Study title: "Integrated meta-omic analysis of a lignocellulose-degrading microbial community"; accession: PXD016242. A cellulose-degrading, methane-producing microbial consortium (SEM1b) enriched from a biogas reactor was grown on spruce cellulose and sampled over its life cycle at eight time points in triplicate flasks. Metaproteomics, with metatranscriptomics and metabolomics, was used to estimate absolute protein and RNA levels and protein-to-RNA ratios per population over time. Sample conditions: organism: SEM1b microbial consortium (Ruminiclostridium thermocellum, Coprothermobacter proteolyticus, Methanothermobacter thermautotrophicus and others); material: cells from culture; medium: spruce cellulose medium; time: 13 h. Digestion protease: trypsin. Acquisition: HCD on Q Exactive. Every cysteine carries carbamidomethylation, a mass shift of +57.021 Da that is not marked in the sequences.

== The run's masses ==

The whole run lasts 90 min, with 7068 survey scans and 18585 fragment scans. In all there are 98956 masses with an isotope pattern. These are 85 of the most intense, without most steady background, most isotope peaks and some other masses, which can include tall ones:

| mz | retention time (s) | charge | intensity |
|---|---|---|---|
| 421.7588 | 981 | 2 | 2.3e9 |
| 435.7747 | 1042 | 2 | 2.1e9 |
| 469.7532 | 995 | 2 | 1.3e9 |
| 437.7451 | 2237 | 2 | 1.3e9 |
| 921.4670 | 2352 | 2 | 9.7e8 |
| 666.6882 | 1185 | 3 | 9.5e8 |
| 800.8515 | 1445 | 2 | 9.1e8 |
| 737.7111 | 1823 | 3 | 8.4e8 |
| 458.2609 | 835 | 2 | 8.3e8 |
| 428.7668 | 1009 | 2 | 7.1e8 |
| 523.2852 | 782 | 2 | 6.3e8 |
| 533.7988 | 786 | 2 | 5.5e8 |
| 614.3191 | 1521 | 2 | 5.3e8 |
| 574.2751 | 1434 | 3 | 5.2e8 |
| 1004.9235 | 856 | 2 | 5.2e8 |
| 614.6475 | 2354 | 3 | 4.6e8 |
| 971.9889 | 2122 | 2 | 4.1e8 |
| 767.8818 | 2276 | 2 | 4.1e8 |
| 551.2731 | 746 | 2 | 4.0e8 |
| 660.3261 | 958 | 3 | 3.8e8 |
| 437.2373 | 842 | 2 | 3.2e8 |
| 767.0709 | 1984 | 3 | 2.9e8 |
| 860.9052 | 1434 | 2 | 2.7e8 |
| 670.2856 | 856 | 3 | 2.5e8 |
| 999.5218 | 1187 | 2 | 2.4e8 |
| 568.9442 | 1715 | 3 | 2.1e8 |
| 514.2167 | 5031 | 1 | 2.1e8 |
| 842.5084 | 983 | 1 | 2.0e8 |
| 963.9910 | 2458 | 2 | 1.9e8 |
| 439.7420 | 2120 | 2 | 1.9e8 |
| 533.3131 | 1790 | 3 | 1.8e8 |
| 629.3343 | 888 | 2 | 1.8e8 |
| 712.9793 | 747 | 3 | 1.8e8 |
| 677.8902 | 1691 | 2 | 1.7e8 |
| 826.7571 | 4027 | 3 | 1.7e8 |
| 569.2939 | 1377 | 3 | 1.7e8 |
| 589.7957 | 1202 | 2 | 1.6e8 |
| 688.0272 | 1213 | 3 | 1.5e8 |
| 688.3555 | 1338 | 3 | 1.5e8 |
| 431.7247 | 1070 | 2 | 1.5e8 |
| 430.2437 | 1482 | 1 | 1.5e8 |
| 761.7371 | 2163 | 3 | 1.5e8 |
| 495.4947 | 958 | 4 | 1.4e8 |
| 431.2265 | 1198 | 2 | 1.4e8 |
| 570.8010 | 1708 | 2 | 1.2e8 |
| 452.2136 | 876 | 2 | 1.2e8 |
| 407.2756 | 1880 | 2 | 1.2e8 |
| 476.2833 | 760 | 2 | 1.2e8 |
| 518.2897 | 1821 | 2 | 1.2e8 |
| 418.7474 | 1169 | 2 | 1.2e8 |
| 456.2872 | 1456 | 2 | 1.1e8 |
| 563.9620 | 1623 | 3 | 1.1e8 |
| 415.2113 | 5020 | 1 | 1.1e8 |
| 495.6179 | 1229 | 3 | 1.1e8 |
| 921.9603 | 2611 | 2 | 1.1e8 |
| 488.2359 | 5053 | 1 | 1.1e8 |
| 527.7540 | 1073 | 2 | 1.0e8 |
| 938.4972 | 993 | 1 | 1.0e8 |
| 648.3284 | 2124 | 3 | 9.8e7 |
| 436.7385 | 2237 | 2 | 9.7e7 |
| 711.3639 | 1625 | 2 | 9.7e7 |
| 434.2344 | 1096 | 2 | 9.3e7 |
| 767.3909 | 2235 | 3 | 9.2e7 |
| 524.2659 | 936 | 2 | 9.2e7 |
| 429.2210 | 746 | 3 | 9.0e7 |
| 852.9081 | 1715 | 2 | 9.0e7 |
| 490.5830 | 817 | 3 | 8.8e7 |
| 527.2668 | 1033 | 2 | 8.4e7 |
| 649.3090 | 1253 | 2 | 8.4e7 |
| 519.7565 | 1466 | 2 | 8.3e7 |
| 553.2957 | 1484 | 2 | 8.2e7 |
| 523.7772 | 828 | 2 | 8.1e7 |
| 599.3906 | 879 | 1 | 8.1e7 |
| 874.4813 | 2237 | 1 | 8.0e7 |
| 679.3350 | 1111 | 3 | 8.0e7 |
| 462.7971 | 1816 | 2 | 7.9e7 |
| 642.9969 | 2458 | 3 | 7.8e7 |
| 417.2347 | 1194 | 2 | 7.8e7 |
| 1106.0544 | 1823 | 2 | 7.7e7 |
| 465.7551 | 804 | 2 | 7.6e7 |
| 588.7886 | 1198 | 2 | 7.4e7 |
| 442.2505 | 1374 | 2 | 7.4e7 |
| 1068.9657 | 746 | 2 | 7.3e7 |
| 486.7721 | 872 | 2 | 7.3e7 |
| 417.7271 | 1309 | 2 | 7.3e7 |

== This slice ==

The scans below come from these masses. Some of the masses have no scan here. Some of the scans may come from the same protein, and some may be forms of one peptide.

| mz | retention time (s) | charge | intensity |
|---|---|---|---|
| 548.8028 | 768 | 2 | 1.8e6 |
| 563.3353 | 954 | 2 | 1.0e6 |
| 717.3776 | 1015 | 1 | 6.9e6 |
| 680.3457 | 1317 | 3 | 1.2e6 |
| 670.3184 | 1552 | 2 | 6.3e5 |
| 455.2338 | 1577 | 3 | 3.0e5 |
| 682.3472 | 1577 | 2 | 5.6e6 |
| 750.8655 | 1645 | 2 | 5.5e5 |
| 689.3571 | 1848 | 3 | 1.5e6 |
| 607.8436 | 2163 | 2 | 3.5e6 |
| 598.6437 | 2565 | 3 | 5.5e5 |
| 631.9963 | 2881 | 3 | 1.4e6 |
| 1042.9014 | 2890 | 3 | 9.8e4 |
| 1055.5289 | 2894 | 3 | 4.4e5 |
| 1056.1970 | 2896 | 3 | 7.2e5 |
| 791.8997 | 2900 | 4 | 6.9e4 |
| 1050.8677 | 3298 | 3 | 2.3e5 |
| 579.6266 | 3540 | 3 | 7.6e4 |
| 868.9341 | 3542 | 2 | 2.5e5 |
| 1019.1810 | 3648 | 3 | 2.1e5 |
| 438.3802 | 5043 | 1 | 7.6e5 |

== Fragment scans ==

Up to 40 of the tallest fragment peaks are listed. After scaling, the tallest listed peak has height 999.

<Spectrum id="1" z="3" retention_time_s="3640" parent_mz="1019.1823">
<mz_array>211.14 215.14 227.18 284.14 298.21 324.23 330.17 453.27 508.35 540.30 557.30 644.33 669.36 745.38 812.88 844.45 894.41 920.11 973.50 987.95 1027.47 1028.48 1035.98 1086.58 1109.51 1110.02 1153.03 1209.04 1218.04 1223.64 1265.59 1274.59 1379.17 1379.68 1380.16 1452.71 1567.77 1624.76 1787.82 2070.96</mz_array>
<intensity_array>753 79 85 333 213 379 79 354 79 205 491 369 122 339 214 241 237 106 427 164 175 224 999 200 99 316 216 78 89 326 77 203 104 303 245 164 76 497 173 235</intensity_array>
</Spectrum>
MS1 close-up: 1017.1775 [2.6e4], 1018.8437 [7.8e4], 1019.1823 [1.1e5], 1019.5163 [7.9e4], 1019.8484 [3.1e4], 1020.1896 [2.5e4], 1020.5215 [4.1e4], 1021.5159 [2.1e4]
Candidates, best first: no reliable match

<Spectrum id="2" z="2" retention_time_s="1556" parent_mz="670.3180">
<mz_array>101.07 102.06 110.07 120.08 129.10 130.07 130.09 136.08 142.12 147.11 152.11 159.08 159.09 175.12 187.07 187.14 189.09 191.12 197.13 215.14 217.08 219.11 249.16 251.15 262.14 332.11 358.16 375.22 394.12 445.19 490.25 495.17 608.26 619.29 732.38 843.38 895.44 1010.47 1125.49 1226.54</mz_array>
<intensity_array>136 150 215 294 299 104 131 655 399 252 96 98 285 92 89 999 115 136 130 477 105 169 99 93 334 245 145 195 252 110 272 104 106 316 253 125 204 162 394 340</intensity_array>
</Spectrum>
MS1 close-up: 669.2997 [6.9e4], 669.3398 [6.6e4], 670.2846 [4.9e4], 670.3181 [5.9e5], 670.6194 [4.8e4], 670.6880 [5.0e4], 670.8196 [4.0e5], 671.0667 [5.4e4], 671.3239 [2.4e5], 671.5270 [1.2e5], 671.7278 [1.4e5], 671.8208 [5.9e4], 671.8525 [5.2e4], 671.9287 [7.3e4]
Candidates, best first:
- ITDN[+0.9840]YIEDIDK (99%)
Fragment assignments: y1 at 147.11, y2 at 262.14, y3 at 375.22, y4 at 490.25, y5 at 619.29, y6 at 732.38, y7 at 895.44, y8 at 1010.47, y9 at 1125.49, y10 at 1226.54, b2 at 215.14, b4 at 445.19, b5 at 608.26, y1-H2O at 129.10, y1-NH3 at 130.09, b2-H2O at 197.13, a2 at 187.14, int. TD-CO at 189.09, int. TD at 217.08, int. TDN[+0.9840] at 332.11, int. IED at 358.16, int. DN[+0.9840]Y at 394.12, int. TDN[+0.9840]Y at 495.17, imm(E) at 102.06, imm(Y) at 136.08

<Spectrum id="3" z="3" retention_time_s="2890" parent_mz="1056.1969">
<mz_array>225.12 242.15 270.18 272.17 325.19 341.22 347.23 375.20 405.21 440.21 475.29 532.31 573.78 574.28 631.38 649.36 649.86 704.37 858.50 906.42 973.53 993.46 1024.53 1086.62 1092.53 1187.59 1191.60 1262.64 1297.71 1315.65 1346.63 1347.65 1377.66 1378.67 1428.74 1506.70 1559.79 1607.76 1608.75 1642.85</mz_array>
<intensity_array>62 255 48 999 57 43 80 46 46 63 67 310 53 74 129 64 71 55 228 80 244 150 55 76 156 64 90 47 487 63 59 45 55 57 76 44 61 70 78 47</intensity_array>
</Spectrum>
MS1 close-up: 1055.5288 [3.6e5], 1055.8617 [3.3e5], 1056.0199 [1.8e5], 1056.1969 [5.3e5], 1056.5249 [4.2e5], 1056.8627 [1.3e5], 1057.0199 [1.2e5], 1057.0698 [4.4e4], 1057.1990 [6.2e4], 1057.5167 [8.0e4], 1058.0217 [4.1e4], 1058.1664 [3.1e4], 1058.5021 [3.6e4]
Candidates, best first:
- IQYGGSVNAANAAELFNM[+15.9949]PNIDGGLVGGASLK picked at isotope +2 (80%)
- IQYGGSVNAANAAELFN[+0.9840]M[+15.9949]PNIDGGLVGGASLK picked at isotope +1 (10%)
Fragment assignments (best match): y3 at 347.23, y5 at 475.29, y6 at 532.31, y7 at 631.38, y10 at 858.50, y11 at 973.53, y12 at 1086.62, y14 at 1297.71, y14(2+) at 649.36, b2 at 242.15, b3 at 405.21, b14 at 1346.63, b2-NH3 at 225.12, int. GLV at 270.18, int. PNI at 325.19, int. LFN at 375.20, int. PNID at 440.21, y14(2+) M+1 at 649.86

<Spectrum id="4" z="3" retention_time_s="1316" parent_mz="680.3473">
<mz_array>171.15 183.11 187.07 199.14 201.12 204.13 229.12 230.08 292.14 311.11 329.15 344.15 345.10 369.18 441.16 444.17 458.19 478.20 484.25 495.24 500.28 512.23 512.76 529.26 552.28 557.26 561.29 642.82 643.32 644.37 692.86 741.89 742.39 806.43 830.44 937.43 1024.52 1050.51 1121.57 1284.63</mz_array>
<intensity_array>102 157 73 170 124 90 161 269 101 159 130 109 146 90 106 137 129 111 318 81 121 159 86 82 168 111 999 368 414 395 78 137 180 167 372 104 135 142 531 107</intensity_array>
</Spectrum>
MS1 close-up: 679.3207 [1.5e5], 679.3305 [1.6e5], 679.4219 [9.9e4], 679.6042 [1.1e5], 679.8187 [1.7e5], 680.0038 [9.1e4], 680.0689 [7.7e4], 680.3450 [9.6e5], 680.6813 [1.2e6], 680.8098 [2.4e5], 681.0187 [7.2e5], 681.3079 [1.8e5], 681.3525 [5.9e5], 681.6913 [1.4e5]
Candidates, best first:
- LDDNVVVYPGHGEPTTIGR (99%)
Fragment assignments: y6 at 644.37, y8 at 830.44, y9(2+) at 484.25, y10 at 1024.52, y10(2+) at 512.76, y11 at 1121.57, y11(2+) at 561.29, y12 at 1284.63, y12(2+) at 642.82, y14(2+) at 741.89, b2 at 229.12, b3 at 344.15, b4 at 458.19, b5 at 557.26, y11-H2O(2+) at 552.28, b4-NH3 at 441.16, a2 at 201.12, a5 at 529.26, int. VV-CO at 171.15, int. GE at 187.07, int. VV at 199.14, int. PGH at 292.14, int. DNV at 329.15, int. DDN at 345.10, int. DDNV at 444.17, int. PGHGE at 478.20, y12(2+) M+1 at 643.32, y14(2+) M+1 at 742.39

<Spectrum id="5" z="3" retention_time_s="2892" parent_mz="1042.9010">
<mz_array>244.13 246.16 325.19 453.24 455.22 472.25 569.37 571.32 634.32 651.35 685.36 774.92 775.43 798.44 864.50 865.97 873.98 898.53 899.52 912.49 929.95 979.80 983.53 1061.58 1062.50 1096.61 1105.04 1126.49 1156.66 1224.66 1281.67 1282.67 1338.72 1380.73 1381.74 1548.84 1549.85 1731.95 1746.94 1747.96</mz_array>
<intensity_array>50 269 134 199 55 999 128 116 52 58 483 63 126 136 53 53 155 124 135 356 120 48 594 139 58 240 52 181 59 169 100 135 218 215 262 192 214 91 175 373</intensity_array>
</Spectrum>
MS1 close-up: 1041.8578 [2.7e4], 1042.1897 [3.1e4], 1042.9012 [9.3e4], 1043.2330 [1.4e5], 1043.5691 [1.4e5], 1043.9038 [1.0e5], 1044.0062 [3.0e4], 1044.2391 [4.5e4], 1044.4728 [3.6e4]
Candidates, best first:
- ILDKVTVEYYGVPTPINQLANINVPEAR (99%)
Fragment assignments: y2 at 246.16, y4 at 472.25, y5 at 571.32, y6 at 685.36, y7 at 798.44, y8 at 912.49, y9 at 983.53, y10 at 1096.61, y12 at 1338.72, y14 at 1548.84, y14(2+) at 774.92, y16 at 1746.94, y16(2+) at 873.98, b5 at 569.37, b8 at 898.53, b9 at 1061.58, b10 at 1224.66, b11 at 1281.67, b12 at 1380.73, y4-NH3 at 455.22, int. DK at 244.13, int. PIN at 325.19, int. PINQ at 453.24, int. PTPINQ at 651.35, b8 M+1 at 899.52, b11 M+1 at 1282.67, b12 M+1 at 1381.74, y14 M+1 at 1549.85

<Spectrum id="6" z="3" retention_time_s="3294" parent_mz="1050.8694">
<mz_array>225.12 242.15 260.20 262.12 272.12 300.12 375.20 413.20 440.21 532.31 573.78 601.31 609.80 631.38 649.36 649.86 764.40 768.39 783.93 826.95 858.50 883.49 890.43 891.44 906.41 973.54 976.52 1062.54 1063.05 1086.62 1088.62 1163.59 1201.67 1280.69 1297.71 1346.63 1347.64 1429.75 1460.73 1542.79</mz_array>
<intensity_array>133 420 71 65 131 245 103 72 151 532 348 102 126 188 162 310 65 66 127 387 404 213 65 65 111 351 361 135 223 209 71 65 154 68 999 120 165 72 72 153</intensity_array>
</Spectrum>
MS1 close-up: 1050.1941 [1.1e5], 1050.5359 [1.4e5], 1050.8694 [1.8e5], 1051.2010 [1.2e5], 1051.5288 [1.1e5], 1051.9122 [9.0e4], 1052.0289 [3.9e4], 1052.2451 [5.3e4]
Candidates, best first:
- IQYGGSVNAANAAELFNMPNIDGGLVGGASLK picked at isotope +2 (90%)
Fragment assignments: y2 at 260.20, y6 at 532.31, y7 at 631.38, y10 at 858.50, y11 at 973.54, y12 at 1086.62, y14 at 1297.71, y14(2+) at 649.36, y16 at 1542.79, b2 at 242.15, b9 at 890.43, b14 at 1346.63, y14-NH3 at 1280.69, b2-NH3 at 225.12, int. FN at 262.12, int. AAE at 272.12, int. LFN at 375.20, int. PNID at 440.21, y14(2+) M+1 at 649.86, b9 M+1 at 891.44, b14 M+1 at 1347.64

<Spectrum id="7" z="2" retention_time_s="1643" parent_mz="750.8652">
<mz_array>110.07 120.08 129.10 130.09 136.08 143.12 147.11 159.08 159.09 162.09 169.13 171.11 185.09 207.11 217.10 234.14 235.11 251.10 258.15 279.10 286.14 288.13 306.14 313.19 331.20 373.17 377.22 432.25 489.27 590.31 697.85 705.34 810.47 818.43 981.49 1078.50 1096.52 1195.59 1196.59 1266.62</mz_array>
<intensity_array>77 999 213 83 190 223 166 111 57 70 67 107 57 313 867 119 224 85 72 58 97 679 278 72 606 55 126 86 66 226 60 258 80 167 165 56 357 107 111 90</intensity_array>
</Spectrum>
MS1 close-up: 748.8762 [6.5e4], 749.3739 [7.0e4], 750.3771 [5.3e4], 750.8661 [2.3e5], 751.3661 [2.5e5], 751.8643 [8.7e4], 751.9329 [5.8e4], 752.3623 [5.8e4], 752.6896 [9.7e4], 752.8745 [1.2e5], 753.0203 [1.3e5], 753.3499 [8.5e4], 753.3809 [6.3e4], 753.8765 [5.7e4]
Candidates, best first:
- FSAVDYIDTGTPSK (99%)
Fragment assignments: y1 at 147.11, y2 at 234.14, y3 at 331.20, y4 at 432.25, y5 at 489.27, y6 at 590.31, y7 at 705.34, y8 at 818.43, y9 at 981.49, y10 at 1096.52, y11 at 1195.59, y12 at 1266.62, b2 at 235.11, b3 at 306.14, y1-H2O at 129.10, y1-NH3 at 130.09, y3-H2O at 313.19, y10-H2O at 1078.50, b2-H2O at 217.10, b3-H2O at 288.13, a2 at 207.11, int. AV-CO at 143.12, int. SA at 159.08, int. AV at 171.11, int. PS at 185.09, int. DY-CO at 251.10, int. SAV at 258.15, int. DY at 279.10, int. AVD at 286.14, int. SAVD at 373.17, imm(F) at 120.08, imm(Y) at 136.08, y11 M+1 at 1196.59

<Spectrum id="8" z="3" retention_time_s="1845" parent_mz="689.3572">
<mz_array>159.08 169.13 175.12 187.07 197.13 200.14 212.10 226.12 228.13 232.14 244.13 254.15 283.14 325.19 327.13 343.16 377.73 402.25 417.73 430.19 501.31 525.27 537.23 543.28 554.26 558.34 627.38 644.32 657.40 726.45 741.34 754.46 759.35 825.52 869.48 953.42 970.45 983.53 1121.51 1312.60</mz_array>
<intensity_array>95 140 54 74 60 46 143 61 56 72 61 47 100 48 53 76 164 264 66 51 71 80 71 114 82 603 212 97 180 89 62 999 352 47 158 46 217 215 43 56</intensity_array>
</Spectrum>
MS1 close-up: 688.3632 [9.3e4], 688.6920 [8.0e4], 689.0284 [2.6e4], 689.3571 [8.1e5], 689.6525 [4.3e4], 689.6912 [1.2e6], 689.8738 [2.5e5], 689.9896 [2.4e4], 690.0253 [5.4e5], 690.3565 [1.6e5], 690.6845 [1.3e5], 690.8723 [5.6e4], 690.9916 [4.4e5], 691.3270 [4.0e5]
Candidates, best first:
- DADKLTDPNLNDPVGVGLGR (99%)
Fragment assignments: y1 at 175.12, y2 at 232.14, y4 at 402.25, y5 at 501.31, y6 at 558.34, y7 at 657.40, y8 at 754.46, y8(2+) at 377.73, y9 at 869.48, y10 at 983.53, b2 at 187.07, b4 at 430.19, b5 at 543.28, b6 at 644.32, b7 at 759.35, b9 at 970.45, b12 at 1312.60, b5-H2O at 525.27, b7-H2O at 741.34, b9-NH3 at 953.42, a2 at 159.08, int. PV-CO at 169.13, int. PV at 197.13, int. NL-CO at 200.14, int. PN at 212.10, int. NL at 228.13, int. DK at 244.13, int. PVG at 254.15, int. PNL at 325.19, int. DPN at 327.13, int. LND at 343.16, int. PNLND at 554.26

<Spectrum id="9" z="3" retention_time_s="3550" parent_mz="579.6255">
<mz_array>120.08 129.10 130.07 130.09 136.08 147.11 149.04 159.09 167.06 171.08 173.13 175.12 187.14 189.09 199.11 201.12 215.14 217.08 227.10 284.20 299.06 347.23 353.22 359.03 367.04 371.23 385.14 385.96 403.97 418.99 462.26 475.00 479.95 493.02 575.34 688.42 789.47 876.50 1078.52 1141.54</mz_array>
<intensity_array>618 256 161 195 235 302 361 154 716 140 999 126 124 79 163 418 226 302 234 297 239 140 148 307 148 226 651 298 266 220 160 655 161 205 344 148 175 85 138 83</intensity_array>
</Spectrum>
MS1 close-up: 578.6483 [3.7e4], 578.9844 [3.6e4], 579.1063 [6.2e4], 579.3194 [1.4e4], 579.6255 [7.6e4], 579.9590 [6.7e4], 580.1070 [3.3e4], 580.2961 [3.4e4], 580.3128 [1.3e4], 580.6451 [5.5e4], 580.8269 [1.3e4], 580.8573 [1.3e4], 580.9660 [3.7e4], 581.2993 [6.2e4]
Candidates, best first:
- TDFPDGDLSTLLDSIK (99%)
Fragment assignments: y1 at 147.11, y3 at 347.23, y4 at 462.26, y5 at 575.34, y6 at 688.42, y7 at 789.47, y8 at 876.50, b2 at 217.08, y1-H2O at 129.10, y1-NH3 at 130.09, a2 at 189.09, int. PDGD at 385.14, imm(F) at 120.08

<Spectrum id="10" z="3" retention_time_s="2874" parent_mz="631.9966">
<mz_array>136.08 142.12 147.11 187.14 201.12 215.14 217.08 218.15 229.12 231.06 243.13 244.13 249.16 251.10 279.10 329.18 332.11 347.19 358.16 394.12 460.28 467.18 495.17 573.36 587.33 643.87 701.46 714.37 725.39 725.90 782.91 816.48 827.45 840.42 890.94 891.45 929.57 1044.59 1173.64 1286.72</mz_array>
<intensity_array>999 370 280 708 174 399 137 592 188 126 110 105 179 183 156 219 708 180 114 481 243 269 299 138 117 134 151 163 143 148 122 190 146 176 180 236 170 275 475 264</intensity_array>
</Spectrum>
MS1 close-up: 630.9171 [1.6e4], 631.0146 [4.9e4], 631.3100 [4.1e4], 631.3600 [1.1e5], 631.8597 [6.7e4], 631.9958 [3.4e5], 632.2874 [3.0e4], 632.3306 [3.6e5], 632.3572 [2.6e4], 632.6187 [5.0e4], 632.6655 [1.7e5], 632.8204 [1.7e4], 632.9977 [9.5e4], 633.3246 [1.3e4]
Compared with scan 2, the neutral mass is about 554.35 Da heavier. Recurring here: scan 2's b2 and y1. Moved by the same mass: scan 2's y2 to 816.48 (y7 here), y3 to 929.57 (y8 here), y4 to 1044.59 (y9 here), y5 to 1173.64 (y10 here), y6 to 1286.72 (y11 here).
Candidates, best first:
- ITDN[+0.9840]YIEDIDKLLEAK (98%)
Fragment assignments: y1 at 147.11, y2 at 218.15, y3 at 347.19, y4 at 460.28, y5 at 573.36, y6 at 701.46, y7 at 816.48, y8 at 929.57, y9 at 1044.59, y10 at 1173.64, y10(2+) at 587.33, y11 at 1286.72, y11(2+) at 643.87, y12(2+) at 725.39, y13(2+) at 782.91, y14(2+) at 840.42, y15(2+) at 890.94, b2 at 215.14, y2-NH3 at 201.12, y3-H2O at 329.18, a2 at 187.14, int. TD at 217.08, int. DI at 229.12, int. DN[+0.9840] at 231.06, int. IE at 243.13, int. DK at 244.13, int. N[+0.9840]Y-CO at 251.10, int. N[+0.9840]Y at 279.10, int. TDN[+0.9840] at 332.11, int. IED at 358.16, int. DN[+0.9840]Y at 394.12, int. TDN[+0.9840]Y at 495.17, imm(Y) at 136.08, y12(2+) M+1 at 725.90, y15(2+) M+1 at 891.45

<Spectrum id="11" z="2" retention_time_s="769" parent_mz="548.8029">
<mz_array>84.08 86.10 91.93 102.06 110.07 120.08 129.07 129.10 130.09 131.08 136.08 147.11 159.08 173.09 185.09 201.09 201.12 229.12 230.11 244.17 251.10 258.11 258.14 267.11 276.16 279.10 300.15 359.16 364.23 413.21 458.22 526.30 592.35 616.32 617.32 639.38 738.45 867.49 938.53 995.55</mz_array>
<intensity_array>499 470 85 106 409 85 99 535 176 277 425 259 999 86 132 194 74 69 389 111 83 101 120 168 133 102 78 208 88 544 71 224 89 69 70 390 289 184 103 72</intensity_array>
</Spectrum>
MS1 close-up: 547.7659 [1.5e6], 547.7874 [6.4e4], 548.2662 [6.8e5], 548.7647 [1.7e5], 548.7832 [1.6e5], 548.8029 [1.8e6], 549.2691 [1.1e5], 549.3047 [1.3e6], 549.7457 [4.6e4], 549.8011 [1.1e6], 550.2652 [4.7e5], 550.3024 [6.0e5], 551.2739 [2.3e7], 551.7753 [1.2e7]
Candidates, best first:
- TGAEVLIHEK (99%)
Fragment assignments: y1 at 147.11, y2 at 276.16, y3 at 413.21, y4 at 526.30, y5 at 639.38, y6 at 738.45, y7 at 867.49, y8 at 938.53, y9 at 995.55, b2 at 159.08, b3 at 230.11, b4 at 359.16, b5 at 458.22, y1-H2O at 129.10, y1-NH3 at 130.09, y2-H2O at 258.14, a2 at 131.08, int. GA at 129.07, int. AE-CO at 173.09, int. AE at 201.09, int. EV-CO at 201.12, int. EV at 229.12, int. GAE at 258.11, int. HE at 267.11, int. AEV at 300.15, int. LIH at 364.23, imm(K-NH3) at 84.08, imm(L/I) at 86.10, imm(E) at 102.06, imm(H) at 110.07

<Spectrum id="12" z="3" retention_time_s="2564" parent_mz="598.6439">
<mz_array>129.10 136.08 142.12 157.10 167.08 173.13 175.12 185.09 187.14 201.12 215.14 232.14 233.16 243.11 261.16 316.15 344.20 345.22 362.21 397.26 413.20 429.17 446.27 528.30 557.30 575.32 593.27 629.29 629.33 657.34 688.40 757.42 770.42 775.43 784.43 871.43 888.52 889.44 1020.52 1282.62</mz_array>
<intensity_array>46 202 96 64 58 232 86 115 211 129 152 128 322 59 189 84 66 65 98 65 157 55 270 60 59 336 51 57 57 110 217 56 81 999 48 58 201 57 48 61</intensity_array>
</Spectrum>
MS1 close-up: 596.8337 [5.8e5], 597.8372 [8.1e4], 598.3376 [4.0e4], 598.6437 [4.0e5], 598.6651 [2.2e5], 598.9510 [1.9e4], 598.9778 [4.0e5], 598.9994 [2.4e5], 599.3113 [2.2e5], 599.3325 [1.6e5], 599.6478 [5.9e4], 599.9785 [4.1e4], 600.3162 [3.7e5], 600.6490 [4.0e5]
Candidates, best first:
- ITPSIDFSYLEMHLK (55%)
- ITPLSDFSYLEMHLK (40%)
Fragment assignments (best match): y3 at 397.26, y4 at 528.30, y5 at 657.34, y6 at 770.42, y8 at 1020.52, y10 at 1282.62, b2 at 215.14, y1-H2O at 129.10, a2 at 187.14, imm(Y) at 136.08

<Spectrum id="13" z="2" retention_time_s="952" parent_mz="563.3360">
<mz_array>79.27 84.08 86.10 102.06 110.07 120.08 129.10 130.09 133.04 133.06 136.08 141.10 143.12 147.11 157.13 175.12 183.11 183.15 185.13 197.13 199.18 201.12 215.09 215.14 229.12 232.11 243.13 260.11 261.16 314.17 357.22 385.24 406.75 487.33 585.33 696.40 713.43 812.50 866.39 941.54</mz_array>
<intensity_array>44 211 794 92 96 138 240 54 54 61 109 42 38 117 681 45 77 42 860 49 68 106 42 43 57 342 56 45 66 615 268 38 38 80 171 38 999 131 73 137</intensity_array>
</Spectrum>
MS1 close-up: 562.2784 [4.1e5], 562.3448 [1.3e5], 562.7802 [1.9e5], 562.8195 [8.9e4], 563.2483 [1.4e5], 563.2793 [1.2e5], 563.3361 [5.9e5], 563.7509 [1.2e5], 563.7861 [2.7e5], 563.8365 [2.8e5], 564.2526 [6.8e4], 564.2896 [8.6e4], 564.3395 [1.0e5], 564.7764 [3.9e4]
Candidates, best first:
- ALEVPEAIRK (99%)
Fragment assignments: y1 at 147.11, y4 at 487.33, y6 at 713.43, y6(2+) at 357.22, y7 at 812.50, y7(2+) at 406.75, y8 at 941.54, b2 at 185.13, b3 at 314.17, y1-H2O at 129.10, y1-NH3 at 130.09, y6-NH3 at 696.40, a2 at 157.13, int. VP at 197.13, int. EV-CO at 201.12, int. LE-CO at 215.14, int. EV at 229.12, int. LE at 243.13, imm(K-NH3) at 84.08, imm(L/I) at 86.10, imm(E) at 102.06

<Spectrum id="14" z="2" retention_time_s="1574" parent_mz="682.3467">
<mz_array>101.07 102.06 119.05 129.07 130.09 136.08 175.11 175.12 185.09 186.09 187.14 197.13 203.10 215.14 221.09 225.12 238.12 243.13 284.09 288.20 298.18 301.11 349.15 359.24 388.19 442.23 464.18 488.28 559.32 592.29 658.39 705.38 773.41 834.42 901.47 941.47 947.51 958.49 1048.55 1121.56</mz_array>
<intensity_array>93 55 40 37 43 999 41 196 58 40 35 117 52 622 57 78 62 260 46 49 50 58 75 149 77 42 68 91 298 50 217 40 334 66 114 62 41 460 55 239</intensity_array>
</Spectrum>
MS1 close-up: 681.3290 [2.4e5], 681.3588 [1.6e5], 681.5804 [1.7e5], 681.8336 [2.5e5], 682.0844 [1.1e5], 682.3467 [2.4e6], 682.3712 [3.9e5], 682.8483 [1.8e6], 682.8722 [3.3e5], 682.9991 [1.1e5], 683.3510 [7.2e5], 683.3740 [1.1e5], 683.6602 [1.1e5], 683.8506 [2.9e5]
Candidates, best first:
- ELYGQDVAEAIR (99%)
Fragment assignments: y1 at 175.12, y2 at 288.20, y3 at 359.24, y4 at 488.28, y5 at 559.32, y6 at 658.39, y7 at 773.41, y8 at 901.47, y9 at 958.49, y10 at 1121.56, b2 at 243.13, y8-H2O(2+) at 442.23, y9-NH3 at 941.47, b2-H2O at 225.12, b3-H2O at 388.19, a1 at 102.06, a2 at 215.14, int. GQ at 186.09, int. YG at 221.09, int. GQD at 301.11, int. YGQ at 349.15, int. YGQD at 464.18, imm(Q) at 101.07, imm(Y) at 136.08
Further peaks fit a co-eluting peptide: TTLTIEISGSVDK [z=2] - b2 at 203.10, y6 at 592.29, y7 at 705.38, y8 at 834.42, y9 at 947.51, y10 at 1048.55

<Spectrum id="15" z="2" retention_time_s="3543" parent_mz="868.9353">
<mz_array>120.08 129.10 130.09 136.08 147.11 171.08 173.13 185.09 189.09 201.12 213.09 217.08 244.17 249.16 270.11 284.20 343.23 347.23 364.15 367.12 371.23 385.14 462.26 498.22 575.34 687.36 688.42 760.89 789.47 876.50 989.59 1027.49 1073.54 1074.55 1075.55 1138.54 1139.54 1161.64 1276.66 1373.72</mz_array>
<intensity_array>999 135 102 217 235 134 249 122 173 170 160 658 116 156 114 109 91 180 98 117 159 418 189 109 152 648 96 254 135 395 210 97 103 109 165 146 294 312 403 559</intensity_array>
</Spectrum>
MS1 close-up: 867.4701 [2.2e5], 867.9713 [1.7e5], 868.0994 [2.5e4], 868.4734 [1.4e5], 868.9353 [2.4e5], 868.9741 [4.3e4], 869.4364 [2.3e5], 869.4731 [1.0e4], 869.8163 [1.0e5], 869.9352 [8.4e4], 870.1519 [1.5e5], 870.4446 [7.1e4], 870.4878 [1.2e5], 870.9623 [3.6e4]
Same neutral mass as scan 9, at another charge and at about the same time. The peaks in common include that scan's b2, y1, y3, y4, y5, y6, y7 and y8.
Candidates, best first:
- TDFPDGDLSTLLDSIK (99%)
Fragment assignments: y1 at 147.11, y3 at 347.23, y4 at 462.26, y5 at 575.34, y6 at 688.42, y7 at 789.47, y8 at 876.50, y9 at 989.59, y11 at 1161.64, y12 at 1276.66, y13 at 1373.72, y13(2+) at 687.36, y14(2+) at 760.89, b2 at 217.08, b3 at 364.15, y1-H2O at 129.10, y1-NH3 at 130.09, a2 at 189.09, int. LS-CO at 173.13, int. PD-CO at 185.09, int. LS at 201.12, int. PD at 213.09, int. PDG at 270.11, int. PDGD at 385.14, int. PDGDL at 498.22, imm(F) at 120.08

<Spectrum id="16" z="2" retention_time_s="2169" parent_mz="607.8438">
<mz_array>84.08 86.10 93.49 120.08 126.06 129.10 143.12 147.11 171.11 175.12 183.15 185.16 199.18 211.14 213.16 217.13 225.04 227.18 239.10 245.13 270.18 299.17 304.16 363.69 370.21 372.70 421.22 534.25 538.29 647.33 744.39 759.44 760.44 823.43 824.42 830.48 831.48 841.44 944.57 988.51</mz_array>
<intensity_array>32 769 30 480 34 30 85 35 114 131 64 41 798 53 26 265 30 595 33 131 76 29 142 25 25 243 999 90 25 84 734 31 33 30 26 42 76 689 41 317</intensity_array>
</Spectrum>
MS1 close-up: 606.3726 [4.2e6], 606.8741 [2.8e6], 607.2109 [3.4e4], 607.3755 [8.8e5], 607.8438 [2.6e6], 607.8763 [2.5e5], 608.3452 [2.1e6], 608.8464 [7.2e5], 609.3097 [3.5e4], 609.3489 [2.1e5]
Candidates, best first:
- LIFPPLTEER (99%)
Fragment assignments: y1 at 175.12, y2 at 304.16, y4 at 534.25, y5 at 647.33, y6 at 744.39, y6(2+) at 372.70, y7 at 841.44, y7(2+) at 421.22, y8 at 988.51, b2 at 227.18, y6-H2O(2+) at 363.69, y7-H2O at 823.43, y7-NH3 at 824.42, a2 at 199.18, int. PL-CO at 183.15, int. PL at 211.14, int. FP-CO at 217.13, int. FP at 245.13, int. PPLTE at 538.29, imm(L/I) at 86.10, imm(F) at 120.08

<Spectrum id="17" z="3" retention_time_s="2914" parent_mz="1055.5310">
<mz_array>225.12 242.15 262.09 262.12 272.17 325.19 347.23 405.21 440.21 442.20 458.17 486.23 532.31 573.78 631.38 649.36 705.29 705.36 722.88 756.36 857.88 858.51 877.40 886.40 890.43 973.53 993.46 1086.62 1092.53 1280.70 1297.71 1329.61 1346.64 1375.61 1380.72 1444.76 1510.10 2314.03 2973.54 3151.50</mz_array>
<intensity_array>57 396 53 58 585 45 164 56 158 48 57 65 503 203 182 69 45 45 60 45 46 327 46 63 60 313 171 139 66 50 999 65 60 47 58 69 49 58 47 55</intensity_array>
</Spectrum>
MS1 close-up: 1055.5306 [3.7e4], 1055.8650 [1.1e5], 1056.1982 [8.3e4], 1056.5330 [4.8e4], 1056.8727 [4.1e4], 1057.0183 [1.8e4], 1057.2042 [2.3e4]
Candidates, best first:
- IQYGGSVNAANAAELFNM[+15.9949]PNIDGGLVGGASLK (90%)
Fragment assignments: y3 at 347.23, y6 at 532.31, y7 at 631.38, y10 at 858.51, y11 at 973.53, y12 at 1086.62, y14 at 1297.71, y14(2+) at 649.36, y15 at 1444.76, y15(2+) at 722.88, b2 at 242.15, b3 at 405.21, b7 at 705.36, b9 at 890.43, b14 at 1346.64, y14-NH3 at 1280.70, b2-NH3 at 225.12, b14-NH3 at 1329.61, int. NM[+15.9949] at 262.09, int. FN at 262.12, int. PNI at 325.19, int. PNID at 440.21

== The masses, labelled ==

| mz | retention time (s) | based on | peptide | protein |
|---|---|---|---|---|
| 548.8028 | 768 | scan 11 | TGAEVLIHEK | Beta-lactamase-like protein (A3DF45) |
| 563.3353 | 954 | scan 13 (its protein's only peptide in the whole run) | ALEVPEAIRK | rpsE (rests on one peptide) |
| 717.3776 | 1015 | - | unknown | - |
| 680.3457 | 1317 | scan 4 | LDDNVVVYPGHGEPTTIGR | Beta-lactamase-like protein (A3DF45) |
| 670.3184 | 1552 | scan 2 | ITDN[+0.9840]YIEDIDK | frr |
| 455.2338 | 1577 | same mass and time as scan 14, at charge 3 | ELYGQDVAEAIR | tpiA |
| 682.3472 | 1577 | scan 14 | ELYGQDVAEAIR | tpiA |
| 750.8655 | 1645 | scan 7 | FSAVDYIDTGTPSK | DUF3426 domain-containing protein (O26619) |
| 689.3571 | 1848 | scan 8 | DADKLTDPNLNDPVGVGLGR | Beta-lactamase-like protein (A3DF45) |
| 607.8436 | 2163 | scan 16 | LIFPPLTEER | frr |
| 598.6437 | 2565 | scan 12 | ITPSIDFSYLEMHLK (uncertain) | DUF3426 domain-containing protein (O26619), if the peptide is right |
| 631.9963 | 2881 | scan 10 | ITDN[+0.9840]YIEDIDKLLEAK | frr |
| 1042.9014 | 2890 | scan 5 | ILDKVTVEYYGVPTPINQLANINVPEAR | frr |
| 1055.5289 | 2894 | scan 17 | IQYGGSVNAANAAELFNM[+15.9949]PNIDGGLVGGASLK | tpiA |
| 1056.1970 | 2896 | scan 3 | IQYGGSVNAANAAELFNM[+15.9949]PNIDGGLVGGASLK picked at isotope +2 (uncertain) | tpiA |
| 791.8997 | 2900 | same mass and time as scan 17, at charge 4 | IQYGGSVNAANAAELFNM[+15.9949]PNIDGGLVGGASLK | tpiA |
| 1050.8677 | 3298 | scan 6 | IQYGGSVNAANAAELFNMPNIDGGLVGGASLK picked at isotope +2 | tpiA |
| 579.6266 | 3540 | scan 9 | TDFPDGDLSTLLDSIK | Beta-lactamase-like protein (A3DF45) |
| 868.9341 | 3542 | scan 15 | TDFPDGDLSTLLDSIK | Beta-lactamase-like protein (A3DF45) |
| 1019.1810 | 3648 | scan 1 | unknown | - |
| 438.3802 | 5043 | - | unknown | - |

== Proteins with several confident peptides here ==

- Scans 2, 5, 10 and 16: 4 peptides of Ribosome-recycling factor (frr, L7VNV3, Thermoclostridium stercorarium). These scans cover residues 35-62, 99-108 and 162-177 of its 184 residues.
- Scans 3, 6, 14 and 17: 2 peptides of Triosephosphate isomerase (tpiA, A3DBQ1, Acetivibrio thermocellus). These scans cover residues 196-239 of its 251 residues.
- Scans 4, 8, 9, 11 and 15: 4 peptides of Beta-lactamase-like protein (Cthe_1342, A3DF45, Acetivibrio thermocellus). These scans cover residues 70-99, 156-171 and 177-195 of its 201 residues.